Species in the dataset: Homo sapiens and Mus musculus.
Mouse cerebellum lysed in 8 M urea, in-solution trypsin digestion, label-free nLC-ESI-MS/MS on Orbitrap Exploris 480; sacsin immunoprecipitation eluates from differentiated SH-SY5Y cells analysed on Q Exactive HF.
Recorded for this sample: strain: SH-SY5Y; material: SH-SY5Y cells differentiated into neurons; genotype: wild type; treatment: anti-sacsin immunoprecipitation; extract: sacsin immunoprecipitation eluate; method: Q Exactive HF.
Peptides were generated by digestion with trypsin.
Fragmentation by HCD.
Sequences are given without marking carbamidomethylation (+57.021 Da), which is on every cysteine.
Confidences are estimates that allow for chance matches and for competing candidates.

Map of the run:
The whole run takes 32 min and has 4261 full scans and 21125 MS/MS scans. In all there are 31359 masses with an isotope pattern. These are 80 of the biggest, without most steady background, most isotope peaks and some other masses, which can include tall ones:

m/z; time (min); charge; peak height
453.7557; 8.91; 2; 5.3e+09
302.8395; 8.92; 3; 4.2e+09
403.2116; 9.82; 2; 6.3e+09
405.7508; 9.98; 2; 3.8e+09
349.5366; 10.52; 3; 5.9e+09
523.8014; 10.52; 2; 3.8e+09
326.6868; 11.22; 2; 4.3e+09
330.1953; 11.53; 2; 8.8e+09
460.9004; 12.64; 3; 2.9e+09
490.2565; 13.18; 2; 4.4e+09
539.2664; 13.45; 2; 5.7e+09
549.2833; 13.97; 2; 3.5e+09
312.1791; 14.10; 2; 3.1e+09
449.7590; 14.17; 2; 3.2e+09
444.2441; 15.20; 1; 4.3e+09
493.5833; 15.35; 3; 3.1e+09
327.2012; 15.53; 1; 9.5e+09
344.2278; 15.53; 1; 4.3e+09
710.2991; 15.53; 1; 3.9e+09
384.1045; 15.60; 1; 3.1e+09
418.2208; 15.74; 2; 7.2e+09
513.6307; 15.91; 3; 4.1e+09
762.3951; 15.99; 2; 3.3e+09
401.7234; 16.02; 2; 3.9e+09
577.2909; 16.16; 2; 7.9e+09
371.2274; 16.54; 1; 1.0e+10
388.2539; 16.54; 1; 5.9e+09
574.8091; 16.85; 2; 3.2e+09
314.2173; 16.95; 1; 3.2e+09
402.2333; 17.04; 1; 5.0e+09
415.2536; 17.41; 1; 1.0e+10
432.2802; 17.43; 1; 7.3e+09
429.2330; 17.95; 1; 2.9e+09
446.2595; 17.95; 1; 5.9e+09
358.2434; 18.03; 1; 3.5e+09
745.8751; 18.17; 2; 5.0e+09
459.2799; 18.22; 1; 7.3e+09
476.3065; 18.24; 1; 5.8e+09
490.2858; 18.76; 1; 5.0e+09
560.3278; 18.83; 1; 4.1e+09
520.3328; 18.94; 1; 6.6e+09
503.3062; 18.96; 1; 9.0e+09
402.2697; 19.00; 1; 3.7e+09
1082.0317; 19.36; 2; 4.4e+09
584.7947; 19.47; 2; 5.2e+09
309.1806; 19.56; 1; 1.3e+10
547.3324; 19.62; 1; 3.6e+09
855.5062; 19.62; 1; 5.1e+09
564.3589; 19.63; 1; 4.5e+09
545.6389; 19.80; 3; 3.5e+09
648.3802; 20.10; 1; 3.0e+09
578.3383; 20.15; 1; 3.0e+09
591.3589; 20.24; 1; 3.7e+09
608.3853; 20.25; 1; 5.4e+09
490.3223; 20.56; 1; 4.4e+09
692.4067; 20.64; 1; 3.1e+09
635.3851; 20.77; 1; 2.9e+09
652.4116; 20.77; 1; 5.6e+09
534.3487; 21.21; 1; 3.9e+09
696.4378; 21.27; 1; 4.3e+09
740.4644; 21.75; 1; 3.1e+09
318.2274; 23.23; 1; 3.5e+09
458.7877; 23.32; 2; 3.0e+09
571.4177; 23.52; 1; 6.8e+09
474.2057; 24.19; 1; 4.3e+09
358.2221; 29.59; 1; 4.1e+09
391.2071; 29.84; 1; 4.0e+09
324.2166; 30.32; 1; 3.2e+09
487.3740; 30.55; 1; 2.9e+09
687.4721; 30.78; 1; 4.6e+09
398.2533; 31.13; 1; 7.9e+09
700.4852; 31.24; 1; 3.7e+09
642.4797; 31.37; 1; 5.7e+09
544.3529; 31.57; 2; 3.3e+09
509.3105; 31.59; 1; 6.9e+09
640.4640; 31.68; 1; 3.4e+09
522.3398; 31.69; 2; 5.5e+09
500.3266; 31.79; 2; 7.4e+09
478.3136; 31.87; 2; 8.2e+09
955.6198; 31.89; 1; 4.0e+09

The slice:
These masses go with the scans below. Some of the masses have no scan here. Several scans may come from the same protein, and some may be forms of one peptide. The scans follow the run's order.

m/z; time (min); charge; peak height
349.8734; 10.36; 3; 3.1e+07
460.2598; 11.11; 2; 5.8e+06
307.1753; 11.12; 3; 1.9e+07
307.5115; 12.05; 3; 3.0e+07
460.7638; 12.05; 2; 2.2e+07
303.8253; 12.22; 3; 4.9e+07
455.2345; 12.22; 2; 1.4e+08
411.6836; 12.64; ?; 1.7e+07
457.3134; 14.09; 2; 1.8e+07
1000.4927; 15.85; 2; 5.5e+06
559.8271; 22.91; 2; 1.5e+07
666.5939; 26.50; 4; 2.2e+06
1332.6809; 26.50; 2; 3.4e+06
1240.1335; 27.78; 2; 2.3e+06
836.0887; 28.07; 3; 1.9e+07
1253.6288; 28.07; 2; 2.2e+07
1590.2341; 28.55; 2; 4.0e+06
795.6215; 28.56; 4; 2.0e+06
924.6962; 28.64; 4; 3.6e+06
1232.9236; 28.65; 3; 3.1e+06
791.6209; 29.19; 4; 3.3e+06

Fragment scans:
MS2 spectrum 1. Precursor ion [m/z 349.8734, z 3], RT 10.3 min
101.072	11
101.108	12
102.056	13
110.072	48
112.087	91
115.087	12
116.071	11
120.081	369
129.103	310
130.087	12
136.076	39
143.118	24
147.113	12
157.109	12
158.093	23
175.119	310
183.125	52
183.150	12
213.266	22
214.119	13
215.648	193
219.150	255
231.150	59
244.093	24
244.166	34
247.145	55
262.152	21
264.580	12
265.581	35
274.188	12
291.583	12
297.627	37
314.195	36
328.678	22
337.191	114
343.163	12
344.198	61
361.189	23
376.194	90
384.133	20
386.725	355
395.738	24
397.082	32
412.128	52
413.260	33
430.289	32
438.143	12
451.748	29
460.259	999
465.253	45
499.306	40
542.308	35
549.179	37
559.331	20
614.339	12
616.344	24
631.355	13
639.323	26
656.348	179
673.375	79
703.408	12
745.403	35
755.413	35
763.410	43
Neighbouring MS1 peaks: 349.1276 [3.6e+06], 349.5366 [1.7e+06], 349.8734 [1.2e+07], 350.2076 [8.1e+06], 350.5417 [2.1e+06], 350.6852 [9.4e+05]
Peak identities: y1 175.119 | y3 430.289 | y3^2 215.648 | y4 559.331 | y5 673.375 | y5^2 337.191 | y6^2 386.725 | y7^2 460.259 | y1-H2O 157.109 | y1-NH3 158.093 | y2-NH3 314.195 | y3-NH3 413.260 | y4-NH3 542.308 | y5-NH3 656.348 | y5-NH3^2 328.678 | y6-NH3 755.413 | y7-NH3^2 451.748 | a1 101.108 | precursor-NH3^3 344.198 | internal-VN 214.119 | internal-FV-CO 219.150 | internal-NE 244.093 | internal-FV 247.145 | internal-VNE 343.163 | internal-FVN 361.189 | immonium E 102.056 | immonium R-NH3 112.087 | immonium F 120.081
First choice: KFVNEVRR [0.99]
Source protein: V-type proton ATPase 116 kDa subunit a 1 (ATP6V0A1, Q93050) (or a close relative)

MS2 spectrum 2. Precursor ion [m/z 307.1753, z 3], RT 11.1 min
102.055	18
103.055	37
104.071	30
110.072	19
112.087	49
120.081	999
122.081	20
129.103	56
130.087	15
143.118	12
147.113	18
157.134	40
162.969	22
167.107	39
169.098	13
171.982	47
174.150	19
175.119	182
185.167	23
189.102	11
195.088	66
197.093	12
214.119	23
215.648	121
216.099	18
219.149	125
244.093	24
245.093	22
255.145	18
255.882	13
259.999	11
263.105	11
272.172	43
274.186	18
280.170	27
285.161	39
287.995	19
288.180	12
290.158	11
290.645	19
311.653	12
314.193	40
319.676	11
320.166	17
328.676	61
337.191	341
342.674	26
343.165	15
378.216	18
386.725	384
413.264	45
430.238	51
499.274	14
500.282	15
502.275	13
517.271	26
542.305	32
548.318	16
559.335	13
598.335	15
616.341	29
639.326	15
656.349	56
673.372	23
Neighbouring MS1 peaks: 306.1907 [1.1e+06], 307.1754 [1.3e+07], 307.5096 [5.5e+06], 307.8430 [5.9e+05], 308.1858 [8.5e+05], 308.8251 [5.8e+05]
Against scan 1, this peptide measures about 128.09 Da lighter. The peaks in common include that scan's y1, y3^2, y4, y5, y5^2 and y6^2.
Peak identities: y1 175.119 | y3^2 215.648 | y4 559.335 | y4^2 280.170 | y5 673.372 | y5^2 337.191 | y6^2 386.725 | y2-NH3 314.193 | y3-NH3 413.264 | y4-NH3 542.305 | y5-NH3 656.349 | y5-NH3^2 328.676 | y6-NH3^2 378.216 | a2 219.149 | internal-VN 214.119 | internal-NE-CO 216.099 | internal-NE 244.093 | immonium E 102.055 | immonium R-NH3 112.087 | immonium F 120.081
First choice: FVNEVRR [0.99]
Source protein: V-type proton ATPase 116 kDa subunit a 1 (ATP6V0A1, Q93050) (or a close relative)

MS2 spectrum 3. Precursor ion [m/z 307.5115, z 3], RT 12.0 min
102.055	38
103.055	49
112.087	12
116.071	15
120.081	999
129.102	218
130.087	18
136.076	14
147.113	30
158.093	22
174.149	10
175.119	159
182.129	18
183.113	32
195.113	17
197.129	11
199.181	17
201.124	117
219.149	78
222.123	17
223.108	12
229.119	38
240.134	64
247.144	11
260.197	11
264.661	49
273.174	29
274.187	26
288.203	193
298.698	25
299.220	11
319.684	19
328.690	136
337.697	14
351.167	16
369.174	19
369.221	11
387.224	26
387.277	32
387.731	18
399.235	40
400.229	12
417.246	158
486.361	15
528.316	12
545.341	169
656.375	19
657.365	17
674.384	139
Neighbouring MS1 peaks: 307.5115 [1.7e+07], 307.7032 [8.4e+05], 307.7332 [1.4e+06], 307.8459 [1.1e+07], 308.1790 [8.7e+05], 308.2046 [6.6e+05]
Peak identities: y1 175.119 | y2 288.203 | y3 417.246 | y4 545.341 | y4^2 273.174 | y5 674.384 | y5^2 337.697 | b2 247.144 | y1-NH3 158.093 | y3-H2O 399.235 | y4-NH3 528.316 | y4-NH3^2 264.661 | y5-H2O 656.375 | y5-H2O^2 328.690 | a2 219.149 | internal-VE-CO 201.124 | internal-VE 229.119 | immonium E 102.055 | immonium R-NH3 112.087 | immonium F 120.081
First choice: FVEKEIR [0.99]
Source protein: V-type proton ATPase 116 kDa subunit a 1 (ATP6V0A1, Q93050)

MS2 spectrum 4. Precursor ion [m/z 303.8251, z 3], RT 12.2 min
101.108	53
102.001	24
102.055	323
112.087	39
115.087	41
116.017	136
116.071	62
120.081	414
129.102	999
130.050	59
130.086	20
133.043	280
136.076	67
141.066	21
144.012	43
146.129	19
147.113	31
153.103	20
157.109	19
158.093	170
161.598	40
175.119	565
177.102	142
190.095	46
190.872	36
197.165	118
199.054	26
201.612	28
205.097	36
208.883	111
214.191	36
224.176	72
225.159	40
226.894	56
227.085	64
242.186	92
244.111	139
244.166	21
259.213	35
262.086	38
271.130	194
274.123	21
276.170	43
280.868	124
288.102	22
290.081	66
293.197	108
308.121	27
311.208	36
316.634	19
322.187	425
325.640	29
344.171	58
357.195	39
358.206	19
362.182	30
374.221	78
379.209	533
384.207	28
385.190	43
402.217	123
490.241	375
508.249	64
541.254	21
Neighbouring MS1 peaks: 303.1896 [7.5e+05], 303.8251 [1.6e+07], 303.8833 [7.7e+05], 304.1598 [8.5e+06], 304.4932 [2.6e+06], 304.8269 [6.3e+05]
Peak identities: y1 175.119 | y2 322.187 | y2^2 161.598 | y3 379.209 | y4 508.249 | b2 242.186 | b3 402.217 | b3^2 201.612 | y1-H2O 157.109 | y1-NH3 158.093 | y3-NH3 362.182 | y4-H2O 490.241 | y5-H2O^2 325.640 | b2-H2O 224.176 | b2-NH3 225.159 | b3-H2O 384.207 | b3-NH3 385.190 | a1 101.108 | a2 214.191 | a3 374.221 | internal-GF-CO 177.102 | internal-GF 205.097 | internal-CE-CO 262.086 | internal-IC 274.123 | internal-CE 290.081 | immonium E 102.055 | immonium R-NH3 112.087 | immonium F 120.081 | immonium C(cam) 133.043
First choice: KICEGFR [0.99]
Source protein: V-type proton ATPase 116 kDa subunit a 1 (ATP6V0A1, Q93050)

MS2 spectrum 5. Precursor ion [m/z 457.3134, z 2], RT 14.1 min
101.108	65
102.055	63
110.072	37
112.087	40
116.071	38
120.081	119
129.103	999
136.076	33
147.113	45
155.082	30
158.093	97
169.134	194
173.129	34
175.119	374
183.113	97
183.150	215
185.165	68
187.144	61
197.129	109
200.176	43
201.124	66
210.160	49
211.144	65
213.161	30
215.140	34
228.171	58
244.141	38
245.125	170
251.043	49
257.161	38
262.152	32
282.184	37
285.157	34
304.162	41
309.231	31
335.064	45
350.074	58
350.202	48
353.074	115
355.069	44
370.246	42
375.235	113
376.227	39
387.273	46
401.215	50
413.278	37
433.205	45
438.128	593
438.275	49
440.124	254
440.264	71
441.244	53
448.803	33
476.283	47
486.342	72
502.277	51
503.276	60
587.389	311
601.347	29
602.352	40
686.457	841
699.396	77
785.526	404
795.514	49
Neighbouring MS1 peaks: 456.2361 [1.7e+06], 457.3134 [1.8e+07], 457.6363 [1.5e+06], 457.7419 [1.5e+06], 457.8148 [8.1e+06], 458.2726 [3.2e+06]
Peak identities: y1 175.119 | y3 387.273 | y4 486.342 | y5 587.389 | y6 686.457 | y7 785.526 | b2 228.171 | y1-NH3 158.093 | y2-NH3 257.161 | y3-NH3 370.246 | b2-H2O 210.160 | b2-NH3 211.144 | b3-H2O 309.231 | a1 101.108 | a2 200.176 | precursor-NH3^2 448.803 | internal-VTVL 413.278 | immonium R-NH3 112.087
First choice: KVVTVLVR [0.99]
Source protein: Dopamine beta-hydroxylase (DBH, P09172)

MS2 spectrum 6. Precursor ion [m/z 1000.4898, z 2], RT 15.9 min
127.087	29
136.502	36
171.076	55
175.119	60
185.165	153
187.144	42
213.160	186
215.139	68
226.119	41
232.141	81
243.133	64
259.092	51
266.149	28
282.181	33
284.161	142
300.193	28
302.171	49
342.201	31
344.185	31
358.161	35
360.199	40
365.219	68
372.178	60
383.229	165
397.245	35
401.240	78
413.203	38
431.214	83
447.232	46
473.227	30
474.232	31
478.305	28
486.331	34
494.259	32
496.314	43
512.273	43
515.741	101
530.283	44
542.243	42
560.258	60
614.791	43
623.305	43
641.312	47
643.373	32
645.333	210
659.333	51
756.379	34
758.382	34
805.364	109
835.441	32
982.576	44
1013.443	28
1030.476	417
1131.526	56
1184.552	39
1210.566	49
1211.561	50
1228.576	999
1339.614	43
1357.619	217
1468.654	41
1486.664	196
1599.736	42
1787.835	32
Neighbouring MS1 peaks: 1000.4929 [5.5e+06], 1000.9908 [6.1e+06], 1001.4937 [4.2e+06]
Peak identities: y1 175.119 | y2 232.141 | y3 360.199 | y4 447.232 | y6 645.333 | y7 805.364 | y9 1030.476 | y9^2 515.741 | y10 1131.526 | y11 1228.576 | y11^2 614.791 | y12 1357.619 | y13 1486.664 | y14 1599.736 | y16 1787.835 | b2 213.160 | b3 300.193 | b4 401.240 | b6 643.373 | y9-NH3 1013.443 | y11-H2O 1210.566 | y12-H2O 1339.614 | y13-H2O 1468.654 | b3-H2O 282.181 | b4-H2O 383.229 | b5-H2O 496.314 | a2 185.165 | internal-TL-CO 187.144 | internal-TL 215.139 | internal-PQ 226.119 | internal-LE 243.133 | internal-EE 259.092 | internal-IST-H2O 284.161 | internal-IST 302.171 | internal-TLE 344.185 | internal-LEE 372.178 | internal-STLE 431.214 | internal-TLEE 473.227 | y11-H2O+i 1211.561
First choice: VISTLEEPTPQCPTSQGR [0.99]
Source protein: Dopamine beta-hydroxylase (DBH, P09172)

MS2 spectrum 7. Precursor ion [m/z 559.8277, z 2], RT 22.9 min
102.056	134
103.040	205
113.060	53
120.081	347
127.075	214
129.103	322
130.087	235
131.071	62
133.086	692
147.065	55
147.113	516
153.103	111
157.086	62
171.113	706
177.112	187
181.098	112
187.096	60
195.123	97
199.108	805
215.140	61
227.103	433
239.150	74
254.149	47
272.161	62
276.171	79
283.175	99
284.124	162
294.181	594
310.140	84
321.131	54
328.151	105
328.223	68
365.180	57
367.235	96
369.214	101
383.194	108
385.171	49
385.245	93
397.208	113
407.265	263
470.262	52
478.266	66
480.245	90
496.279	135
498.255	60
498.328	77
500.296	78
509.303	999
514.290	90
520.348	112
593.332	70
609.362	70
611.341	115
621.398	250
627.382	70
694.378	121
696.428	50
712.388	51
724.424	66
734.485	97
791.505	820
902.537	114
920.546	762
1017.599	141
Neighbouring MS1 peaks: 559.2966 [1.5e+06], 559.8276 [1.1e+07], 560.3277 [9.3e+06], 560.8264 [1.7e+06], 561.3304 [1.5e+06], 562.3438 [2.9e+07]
Peak identities: y1 147.113 | y2 294.181 | y3 407.265 | y4 520.348 | y5 621.398 | y6 734.485 | y7 791.505 | y8 920.546 | y9 1017.599 | y9^2 509.303 | b2 199.108 | b3 328.151 | b4 385.171 | b5 498.255 | b7 712.388 | y1-H2O 129.103 | y1-NH3 130.087 | y2-H2O 276.171 | y8-H2O 902.537 | y9-H2O^2 500.296 | b2-H2O 181.098 | b3-H2O 310.140 | b5-H2O 480.245 | b7-H2O 694.378 | a2 171.113 | a5 470.262 | internal-LT 215.140 | internal-PE 227.103 | internal-GLT-H2O 254.149 | internal-GLT 272.161 | internal-PEG 284.124 | internal-LTL 328.223 | internal-GLTL 385.245 | internal-PEGL 397.208 | internal-PEGLTL 611.341 | immonium E 102.056 | immonium F 120.081
First choice: TPEGLTLLFK [0.99]
Source protein: Dopamine beta-hydroxylase (DBH, P09172)

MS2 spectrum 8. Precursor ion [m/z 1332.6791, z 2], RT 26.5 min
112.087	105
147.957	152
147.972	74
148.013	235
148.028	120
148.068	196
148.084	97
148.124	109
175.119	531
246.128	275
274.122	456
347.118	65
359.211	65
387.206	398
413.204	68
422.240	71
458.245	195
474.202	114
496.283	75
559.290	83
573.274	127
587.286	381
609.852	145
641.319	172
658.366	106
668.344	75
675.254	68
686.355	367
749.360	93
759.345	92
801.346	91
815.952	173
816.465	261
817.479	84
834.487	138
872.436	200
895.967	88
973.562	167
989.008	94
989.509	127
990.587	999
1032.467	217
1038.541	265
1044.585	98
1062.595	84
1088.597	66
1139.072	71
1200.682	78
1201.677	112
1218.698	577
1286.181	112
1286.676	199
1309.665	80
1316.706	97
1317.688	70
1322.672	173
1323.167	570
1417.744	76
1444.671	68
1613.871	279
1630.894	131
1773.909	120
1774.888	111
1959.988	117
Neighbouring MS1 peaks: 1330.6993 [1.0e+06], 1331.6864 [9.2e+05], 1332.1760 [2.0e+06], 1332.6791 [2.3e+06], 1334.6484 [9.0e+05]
Peak identities: y1 175.119 | y8 990.587 | y10 1218.698 | y14 1630.894 | y14^2 815.952 | y15^2 895.967 | y16^2 989.008 | y17^2 1038.541 | b2 274.122 | b3 387.206 | b4 458.245 | b5 587.286 | b6 686.355 | b7 872.436 | b8 1032.467 | b12 1444.671 | y8-NH3 973.562 | y9-NH3 1088.597 | y10-H2O 1200.682 | y10-NH3 1201.677 | y11-NH3 1316.706 | y11-H2O^2 658.366 | y12-NH3 1417.744 | y14-NH3 1613.871 | y15-NH3 1773.909 | y16-NH3 1959.988 | b6-H2O 668.344 | a2 246.128 | a3 359.211 | a5 559.290 | precursor-H2O^2 1322.672 | precursor-NH3^2 1323.167 | internal-WC 347.118 | internal-PVTD 413.204 | internal-PVTDLD 641.319 | immonium R-NH3 112.087 | y16^2+i 989.509
First choice: CLIAEVWCPVTDLDSIQFALRR at M+2 [0.90]
Source protein: V-type proton ATPase 116 kDa subunit a 1 (ATP6V0A1, Q93050)

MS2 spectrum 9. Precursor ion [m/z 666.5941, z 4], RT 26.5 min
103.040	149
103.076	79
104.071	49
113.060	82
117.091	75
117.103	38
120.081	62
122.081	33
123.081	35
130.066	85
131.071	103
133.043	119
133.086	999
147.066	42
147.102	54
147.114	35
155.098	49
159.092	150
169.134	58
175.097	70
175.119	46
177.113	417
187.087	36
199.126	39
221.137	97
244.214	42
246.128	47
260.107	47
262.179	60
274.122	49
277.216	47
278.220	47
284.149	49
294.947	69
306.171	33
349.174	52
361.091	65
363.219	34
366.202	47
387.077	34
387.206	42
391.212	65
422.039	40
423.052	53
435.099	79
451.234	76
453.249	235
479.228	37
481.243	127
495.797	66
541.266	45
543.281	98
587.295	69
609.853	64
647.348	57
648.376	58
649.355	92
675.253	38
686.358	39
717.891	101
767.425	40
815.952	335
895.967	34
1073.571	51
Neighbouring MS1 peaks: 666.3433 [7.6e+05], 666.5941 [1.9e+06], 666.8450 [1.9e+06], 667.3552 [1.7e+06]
Peak identities: y1 175.119 | y8^2 495.797 | y10^2 609.853 | y12^2 717.891 | y13^2 767.425 | y14^2 815.952 | y15^2 895.967 | b2 274.122 | b3 387.206 | b6 686.358 | a1 133.043 | a2 246.128 | immonium F 120.081 | immonium W 159.092
First choice: CLIAEVWCPVTDLDSIQFALRR at M+1 [0.99]
Source protein: V-type proton ATPase 116 kDa subunit a 1 (ATP6V0A1, Q93050)

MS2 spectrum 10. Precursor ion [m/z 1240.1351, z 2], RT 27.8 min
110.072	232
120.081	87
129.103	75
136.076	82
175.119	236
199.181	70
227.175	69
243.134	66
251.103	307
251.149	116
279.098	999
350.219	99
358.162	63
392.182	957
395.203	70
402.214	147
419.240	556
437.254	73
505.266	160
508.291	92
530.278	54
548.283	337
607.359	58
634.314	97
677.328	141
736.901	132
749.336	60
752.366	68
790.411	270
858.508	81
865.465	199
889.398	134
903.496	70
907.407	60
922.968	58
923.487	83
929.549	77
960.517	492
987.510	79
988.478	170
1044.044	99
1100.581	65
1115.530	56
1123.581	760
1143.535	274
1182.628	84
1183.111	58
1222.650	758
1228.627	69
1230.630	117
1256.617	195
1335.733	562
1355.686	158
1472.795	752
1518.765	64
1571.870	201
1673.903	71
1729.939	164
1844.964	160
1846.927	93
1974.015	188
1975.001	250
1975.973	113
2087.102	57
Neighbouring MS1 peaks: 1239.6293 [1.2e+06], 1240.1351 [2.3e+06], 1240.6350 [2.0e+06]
Peak identities: y1 175.119 | y3 419.240 | y4 548.283 | y5 677.328 | y6 790.411 | y7 903.496 | y8 960.517 | y9 1123.581 | y10 1222.650 | y11 1335.733 | y12 1472.795 | y12^2 736.901 | y13 1571.870 | y15 1729.939 | y15^2 865.465 | y16 1844.964 | y17 1974.015 | y17^2 987.510 | y18 2087.102 | y18^2 1044.044 | y19^2 1100.581 | b2 279.098 | b3 392.182 | b4 505.266 | b5 634.314 | b6 749.336 | b8 907.407 | b10 1143.535 | b11 1256.617 | b12 1355.686 | b13 1518.765 | y3-NH3 402.214 | y4-H2O 530.278 | b8-H2O 889.398 | a2 251.103 | a11 1228.627 | precursor-H2O^2 1230.630 | internal-LI-CO 199.181 | internal-LI 227.175 | internal-IE 243.134 | internal-HL 251.149 | internal-VHL 350.219 | internal-IED 358.162 | internal-GTVH 395.203 | immonium H 110.072 | immonium F 120.081 | immonium Y 136.076
First choice: DYLIEDGTVHLVYGILEEPFR at M+1 [0.99]
Source protein: Dopamine beta-hydroxylase (DBH, P09172)

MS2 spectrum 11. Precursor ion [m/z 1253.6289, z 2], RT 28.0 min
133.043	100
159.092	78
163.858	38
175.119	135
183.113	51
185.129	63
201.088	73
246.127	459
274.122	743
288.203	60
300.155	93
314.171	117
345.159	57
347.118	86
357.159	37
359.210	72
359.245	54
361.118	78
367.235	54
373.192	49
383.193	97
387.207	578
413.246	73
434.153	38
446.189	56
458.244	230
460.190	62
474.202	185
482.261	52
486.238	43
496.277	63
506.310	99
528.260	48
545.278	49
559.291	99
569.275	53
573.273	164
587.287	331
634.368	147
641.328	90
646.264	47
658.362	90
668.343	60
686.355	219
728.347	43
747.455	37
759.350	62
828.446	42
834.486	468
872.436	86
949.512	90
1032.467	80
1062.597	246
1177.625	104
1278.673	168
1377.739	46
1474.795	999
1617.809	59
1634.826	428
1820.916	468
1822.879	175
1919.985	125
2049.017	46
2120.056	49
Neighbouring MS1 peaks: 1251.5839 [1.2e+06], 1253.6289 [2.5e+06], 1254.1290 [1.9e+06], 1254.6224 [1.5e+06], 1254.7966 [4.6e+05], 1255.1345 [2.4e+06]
Peak identities: y1 175.119 | y2 288.203 | y3 359.245 | y4 506.310 | y5 634.368 | y6 747.455 | y7 834.486 | y8 949.512 | y9 1062.597 | y10 1177.625 | y11 1278.673 | y12 1377.739 | y13 1474.795 | y14 1634.826 | y15 1820.916 | y16 1919.985 | y17 2049.017 | y18 2120.056 | b2 274.122 | b3 387.207 | b4 458.244 | b5 587.287 | b6 686.355 | b7 872.436 | b8 1032.467 | y14-NH3 1617.809 | b5-H2O 569.275 | b6-H2O 668.343 | a1 133.043 | a2 246.127 | a3 359.210 | a5 559.291 | a6 658.362 | internal-IA 185.129 | internal-AE 201.088 | internal-AEV 300.155 | internal-IAE 314.171 | internal-WC 347.118 | internal-CPV 357.159 | internal-VWC 446.189 | internal-AEVW 486.238 | immonium W 159.092
First choice: CLIAEVWCPVTDLDSIQFALR [0.99]
Source protein: V-type proton ATPase 116 kDa subunit a 1 (ATP6V0A1, Q93050)

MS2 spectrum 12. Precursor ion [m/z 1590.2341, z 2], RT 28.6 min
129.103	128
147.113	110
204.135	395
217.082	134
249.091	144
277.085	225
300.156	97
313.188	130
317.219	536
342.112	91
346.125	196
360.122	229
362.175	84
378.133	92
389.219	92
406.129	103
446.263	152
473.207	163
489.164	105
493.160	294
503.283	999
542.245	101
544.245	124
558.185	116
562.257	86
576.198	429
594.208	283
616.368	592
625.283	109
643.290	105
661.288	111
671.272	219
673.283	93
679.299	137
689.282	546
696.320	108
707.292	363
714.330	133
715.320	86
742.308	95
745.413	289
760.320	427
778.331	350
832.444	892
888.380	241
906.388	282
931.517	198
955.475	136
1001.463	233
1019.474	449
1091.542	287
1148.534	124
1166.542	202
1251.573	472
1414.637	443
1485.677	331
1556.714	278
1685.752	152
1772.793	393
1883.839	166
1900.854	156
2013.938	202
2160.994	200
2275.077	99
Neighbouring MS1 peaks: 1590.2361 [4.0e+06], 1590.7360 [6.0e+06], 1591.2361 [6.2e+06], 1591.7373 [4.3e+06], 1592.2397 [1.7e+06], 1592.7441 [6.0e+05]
Peak identities: y1 147.113 | y2 204.135 | y3 317.219 | y4 446.263 | y5 503.283 | y6 616.368 | y7 745.413 | y8 832.444 | y9 931.517 | y10 1091.542 | y11 1251.573 | y12 1414.637 | y13 1485.677 | y14 1556.714 | y15 1685.752 | y16 1772.793 | y17 1900.854 | y18 2013.938 | y19 2160.994 | b2 217.082 | b3 346.125 | b4 493.160 | b5 594.208 | b6 707.292 | b7 778.331 | b8 906.388 | b9 1019.474 | b10 1166.542 | y1-H2O 129.103 | b5-H2O 576.198 | b6-CH4SO 643.290 | b6-H2O 689.282 | b7-CH4SO 714.330 | b7-H2O 760.320 | b8-H2O 888.380 | b9-CH4SO 955.475 | b9-H2O 1001.463 | b10-H2O 1148.534 | a6 679.299 | internal-M(+15.99)T 249.091 | internal-EM(+15.99) 277.085 | internal-ELG 300.156 | internal-LAQ 313.188 | internal-EM(+15.99)T-H2O 360.122 | internal-M(+15.99)TL 362.175 | internal-EM(+15.99)T 378.133 | internal-QLF 389.219 | internal-EEM(+15.99) 406.129
First choice: SEEM(+15.99)TLAQLFLQSEAAYCCVSELGELGK [0.99]
Source protein: V-type proton ATPase 116 kDa subunit a 1 (ATP6V0A1, Q93050)

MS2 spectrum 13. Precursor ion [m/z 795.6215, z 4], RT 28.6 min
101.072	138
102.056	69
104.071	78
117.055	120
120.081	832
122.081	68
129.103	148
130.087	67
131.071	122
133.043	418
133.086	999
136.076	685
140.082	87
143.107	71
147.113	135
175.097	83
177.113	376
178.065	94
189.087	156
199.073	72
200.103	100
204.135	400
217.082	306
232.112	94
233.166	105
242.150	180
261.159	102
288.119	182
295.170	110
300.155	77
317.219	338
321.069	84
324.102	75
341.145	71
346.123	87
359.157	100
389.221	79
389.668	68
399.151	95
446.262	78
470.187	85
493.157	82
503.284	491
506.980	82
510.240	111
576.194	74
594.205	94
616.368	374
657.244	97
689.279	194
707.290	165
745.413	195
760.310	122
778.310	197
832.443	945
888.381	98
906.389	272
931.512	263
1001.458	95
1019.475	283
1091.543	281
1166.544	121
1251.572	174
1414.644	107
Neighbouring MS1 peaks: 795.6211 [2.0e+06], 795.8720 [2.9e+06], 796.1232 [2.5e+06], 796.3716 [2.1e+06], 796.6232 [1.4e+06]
The same neutral mass as scan 12, in a different charge state and at about the same time. Recurring here: scan 12's y5, y6, y7, y8, y9, y10, y11 and y12.
Peak identities: y1 147.113 | y2 204.135 | y3 317.219 | y4 446.262 | y5 503.284 | y6 616.368 | y7 745.413 | y8 832.443 | y9 931.512 | y10 1091.543 | y11 1251.572 | y12 1414.644 | b2 217.082 | b3 346.123 | b4 493.157 | b5 594.205 | b6 707.290 | b8 906.389 | b9 1019.475 | b10 1166.544 | y1-H2O 129.103 | y1-NH3 130.087 | b2-H2O 199.073 | b5-H2O 576.194 | b6-H2O 689.279 | b8-H2O 888.381 | b9-H2O 1001.458 | a2 189.087 | internal-AQ 200.103 | internal-LF-CO 233.166 | internal-QL 242.150 | internal-LF 261.159 | internal-SEA 288.119 | internal-ELG 300.155 | internal-CC 321.069 | internal-YC 324.102 | internal-SEAA 359.157 | internal-QLF 389.221 | immonium Q 101.072 | immonium E 102.056 | immonium F 120.081 | immonium C(cam) 133.043 | immonium Y 136.076
First choice: SEEM(+15.99)TLAQLFLQSEAAYCCVSELGELGK [0.99]
Source protein: V-type proton ATPase 116 kDa subunit a 1 (ATP6V0A1, Q93050)

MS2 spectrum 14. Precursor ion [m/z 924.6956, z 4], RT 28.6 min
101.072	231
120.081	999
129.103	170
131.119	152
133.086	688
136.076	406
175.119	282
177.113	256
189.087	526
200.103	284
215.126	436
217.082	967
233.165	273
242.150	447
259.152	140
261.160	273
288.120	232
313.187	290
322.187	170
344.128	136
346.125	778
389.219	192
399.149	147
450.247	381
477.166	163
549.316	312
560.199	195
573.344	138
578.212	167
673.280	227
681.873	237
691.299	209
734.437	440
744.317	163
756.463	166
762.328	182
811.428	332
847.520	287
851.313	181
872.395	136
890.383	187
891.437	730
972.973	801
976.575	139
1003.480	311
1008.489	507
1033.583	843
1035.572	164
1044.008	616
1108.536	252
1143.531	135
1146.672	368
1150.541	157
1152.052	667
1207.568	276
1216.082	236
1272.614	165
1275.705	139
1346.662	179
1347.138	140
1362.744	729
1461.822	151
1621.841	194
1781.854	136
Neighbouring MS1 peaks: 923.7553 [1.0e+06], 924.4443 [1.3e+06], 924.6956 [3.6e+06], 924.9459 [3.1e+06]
Peak identities: y1 175.119 | y2 322.187 | y3 450.247 | y4 549.316 | y6 734.437 | y7 847.520 | y8 976.575 | y9 1033.583 | y10 1146.672 | y11 1275.705 | y12 1362.744 | y12^2 681.873 | y13 1461.822 | y14 1621.841 | y14^2 811.428 | y15 1781.854 | y15^2 891.437 | y16^2 972.973 | y17^2 1008.489 | y18^2 1044.008 | y19^2 1108.536 | y20^2 1152.052 | y21^2 1216.082 | y22^2 1272.614 | b2 217.082 | b3 346.125 | b4 477.166 | b5 578.212 | b6 691.299 | b7 762.328 | b8 890.383 | b9 1003.480 | b10 1150.541 | y20-NH3^2 1143.531 | y21-NH3^2 1207.568 | b5-H2O 560.199 | b6-H2O 673.280 | b7-H2O 744.317 | b8-H2O 872.395 | a2 189.087 | internal-AQ 200.103 | internal-LF-CO 233.165 | internal-QL 242.150 | internal-LF 261.160 | internal-SEA 288.120 | internal-LAQ 313.187 | internal-QLF 389.219 | immonium Q 101.072 | immonium F 120.081 | immonium Y 136.076
First choice: SEEMTLAQLFLQSEAAYCCVSELGELGKVQFR at M+2 [0.99]
Source protein: V-type proton ATPase 116 kDa subunit a 1 (ATP6V0A1, Q93050)

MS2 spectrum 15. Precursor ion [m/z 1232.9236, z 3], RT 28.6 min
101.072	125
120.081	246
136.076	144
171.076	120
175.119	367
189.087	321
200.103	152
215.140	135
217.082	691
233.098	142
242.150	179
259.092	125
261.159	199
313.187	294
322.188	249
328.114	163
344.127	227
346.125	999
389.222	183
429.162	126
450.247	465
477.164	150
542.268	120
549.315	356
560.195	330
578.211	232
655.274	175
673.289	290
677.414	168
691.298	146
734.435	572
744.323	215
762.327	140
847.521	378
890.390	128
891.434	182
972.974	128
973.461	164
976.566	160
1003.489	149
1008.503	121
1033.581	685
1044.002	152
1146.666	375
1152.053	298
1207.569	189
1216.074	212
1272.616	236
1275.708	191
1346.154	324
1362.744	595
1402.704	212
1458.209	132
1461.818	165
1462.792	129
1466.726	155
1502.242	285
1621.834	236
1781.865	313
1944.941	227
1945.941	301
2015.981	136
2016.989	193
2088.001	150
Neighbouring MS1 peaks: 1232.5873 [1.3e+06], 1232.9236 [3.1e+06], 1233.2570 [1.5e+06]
Peak identities: y1 175.119 | y2 322.188 | y3 450.247 | y4 549.315 | y5 677.414 | y6 734.435 | y7 847.521 | y8 976.566 | y9 1033.581 | y10 1146.666 | y11 1275.708 | y12 1362.744 | y13 1461.818 | y14 1621.834 | y15 1781.865 | y15^2 891.434 | y16 1944.941 | y16^2 972.974 | y17 2015.981 | y17^2 1008.503 | y18^2 1044.002 | y20^2 1152.053 | y21^2 1216.074 | y22^2 1272.616 | y23^2 1346.154 | y24^2 1402.704 | y25^2 1466.726 | y26^2 1502.242 | b2 217.082 | b3 346.125 | b4 477.164 | b5 578.211 | b6 691.298 | b7 762.327 | b8 890.390 | b9 1003.489 | y21-NH3^2 1207.569 | y25-NH3^2 1458.209 | b3-H2O 328.114 | b5-H2O 560.195 | b6-H2O 673.289 | b7-H2O 744.323 | a2 189.087 | internal-AQ 200.103 | internal-TL 215.140 | internal-MT 233.098 | internal-QL 242.150 | internal-EE 259.092 | internal-LF 261.159 | internal-LAQ 313.187 | internal-QLF 389.222 | immonium Q 101.072 | immonium F 120.081 | immonium Y 136.076 | y16+i 1945.941 | y17+i 2016.989
First choice: SEEMTLAQLFLQSEAAYCCVSELGELGKVQFR at M+3 [0.99]
Source protein: V-type proton ATPase 116 kDa subunit a 1 (ATP6V0A1, Q93050)

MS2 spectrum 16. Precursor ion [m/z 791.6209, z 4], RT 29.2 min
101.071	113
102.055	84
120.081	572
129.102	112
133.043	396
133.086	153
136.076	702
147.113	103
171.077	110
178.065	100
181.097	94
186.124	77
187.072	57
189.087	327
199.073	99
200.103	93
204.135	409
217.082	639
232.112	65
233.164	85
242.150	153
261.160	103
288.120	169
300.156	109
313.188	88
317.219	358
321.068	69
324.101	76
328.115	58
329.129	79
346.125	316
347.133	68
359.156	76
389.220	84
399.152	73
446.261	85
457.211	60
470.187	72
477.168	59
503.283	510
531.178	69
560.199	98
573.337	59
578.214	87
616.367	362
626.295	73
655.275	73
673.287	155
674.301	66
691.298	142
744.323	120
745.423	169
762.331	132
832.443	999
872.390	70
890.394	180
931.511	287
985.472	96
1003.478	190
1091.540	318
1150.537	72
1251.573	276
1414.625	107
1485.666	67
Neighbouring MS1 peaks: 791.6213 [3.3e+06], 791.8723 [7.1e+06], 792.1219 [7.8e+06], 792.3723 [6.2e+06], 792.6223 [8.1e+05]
Compared with scan 12, the neutral mass is about 16.00 Da lighter. Recurring here: scan 12's y5, y6, y8, y9, y10, y11, y12 and y13. Moved by the same mass: scan 12's b4 to 477.168, b5 to 578.214, b6 to 691.298, b7 to 762.331, b8 to 890.394.
Peak identities: y1 147.113 | y2 204.135 | y3 317.219 | y4 446.261 | y5 503.283 | y6 616.367 | y8 832.443 | y9 931.511 | y10 1091.540 | y11 1251.573 | y11^2 626.295 | y12 1414.625 | y13 1485.666 | b2 217.082 | b3 346.125 | b4 477.168 | b5 578.214 | b6 691.298 | b7 762.331 | b8 890.394 | b9 1003.478 | b10 1150.537 | y1-H2O 129.102 | y2-H2O 186.124 | b2-H2O 199.073 | b3-H2O 328.115 | b5-H2O 560.199 | b6-H2O 673.287 | b7-H2O 744.323 | b8-H2O 872.390 | b9-H2O 985.472 | a2 189.087 | internal-GE 187.072 | internal-AQ 200.103 | internal-LF-CO 233.164 | internal-QL 242.150 | internal-LF 261.160 | internal-SEA 288.120 | internal-ELG 300.156 | internal-LAQ 313.188 | internal-CC 321.068 | internal-YC 324.101 | internal-SEAA 359.156 | internal-QLF 389.220 | immonium Q 101.071 | immonium E 102.055 | immonium F 120.081 | immonium C(cam) 133.043 | immonium Y 136.076
First choice: SEEMTLAQLFLQSEAAYCCVSELGELGK [0.99]
Source protein: V-type proton ATPase 116 kDa subunit a 1 (ATP6V0A1, Q93050)

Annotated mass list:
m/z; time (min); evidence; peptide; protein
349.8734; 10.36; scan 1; KFVNEVRR; ATP6V0A1 (or a close relative)
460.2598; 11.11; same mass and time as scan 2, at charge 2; FVNEVRR; ATP6V0A1 (or a close relative)
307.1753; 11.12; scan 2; FVNEVRR; ATP6V0A1 (or a close relative)
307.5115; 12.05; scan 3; FVEKEIR; ATP6V0A1
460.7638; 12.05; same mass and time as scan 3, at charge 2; FVEKEIR; ATP6V0A1
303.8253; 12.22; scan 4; KICEGFR; ATP6V0A1
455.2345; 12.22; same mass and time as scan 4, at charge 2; KICEGFR; ATP6V0A1
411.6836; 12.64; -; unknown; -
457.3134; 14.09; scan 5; KVVTVLVR; DBH
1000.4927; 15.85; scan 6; VISTLEEPTPQCPTSQGR; DBH
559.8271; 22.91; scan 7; TPEGLTLLFK; DBH
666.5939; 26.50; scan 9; CLIAEVWCPVTDLDSIQFALRR at M+1; ATP6V0A1
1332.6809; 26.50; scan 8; CLIAEVWCPVTDLDSIQFALRR at M+2; ATP6V0A1
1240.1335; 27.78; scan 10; DYLIEDGTVHLVYGILEEPFR at M+1; DBH
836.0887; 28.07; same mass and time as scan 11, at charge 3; CLIAEVWCPVTDLDSIQFALR; ATP6V0A1
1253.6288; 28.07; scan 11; CLIAEVWCPVTDLDSIQFALR; ATP6V0A1
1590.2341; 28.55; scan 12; SEEM(+15.99)TLAQLFLQSEAAYCCVSELGELGK; ATP6V0A1
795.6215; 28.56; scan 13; SEEM(+15.99)TLAQLFLQSEAAYCCVSELGELGK; ATP6V0A1
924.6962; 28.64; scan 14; SEEMTLAQLFLQSEAAYCCVSELGELGKVQFR at M+2; ATP6V0A1
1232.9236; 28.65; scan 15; SEEMTLAQLFLQSEAAYCCVSELGELGKVQFR at M+3; ATP6V0A1
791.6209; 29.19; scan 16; SEEMTLAQLFLQSEAAYCCVSELGELGK; ATP6V0A1

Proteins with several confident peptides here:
- Scans 1, 2, 3, 4, 8, 9, 11, 12, 13, 14, 15 and 16: 8 peptides of V-type proton ATPase 116 kDa subunit a 1 (ATP6V0A1, Q93050). These scans cover residues 7-38, 50-57, 67-73, 235-241 and 318-339 of its 837 residues. 2 of the peptides could also come from a close relative.
- Scans 5, 6, 7 and 10: 4 peptides of Dopamine beta-hydroxylase (DBH, P09172). These scans cover residues 139-148, 158-178, 419-426 and 585-602 of its 617 residues.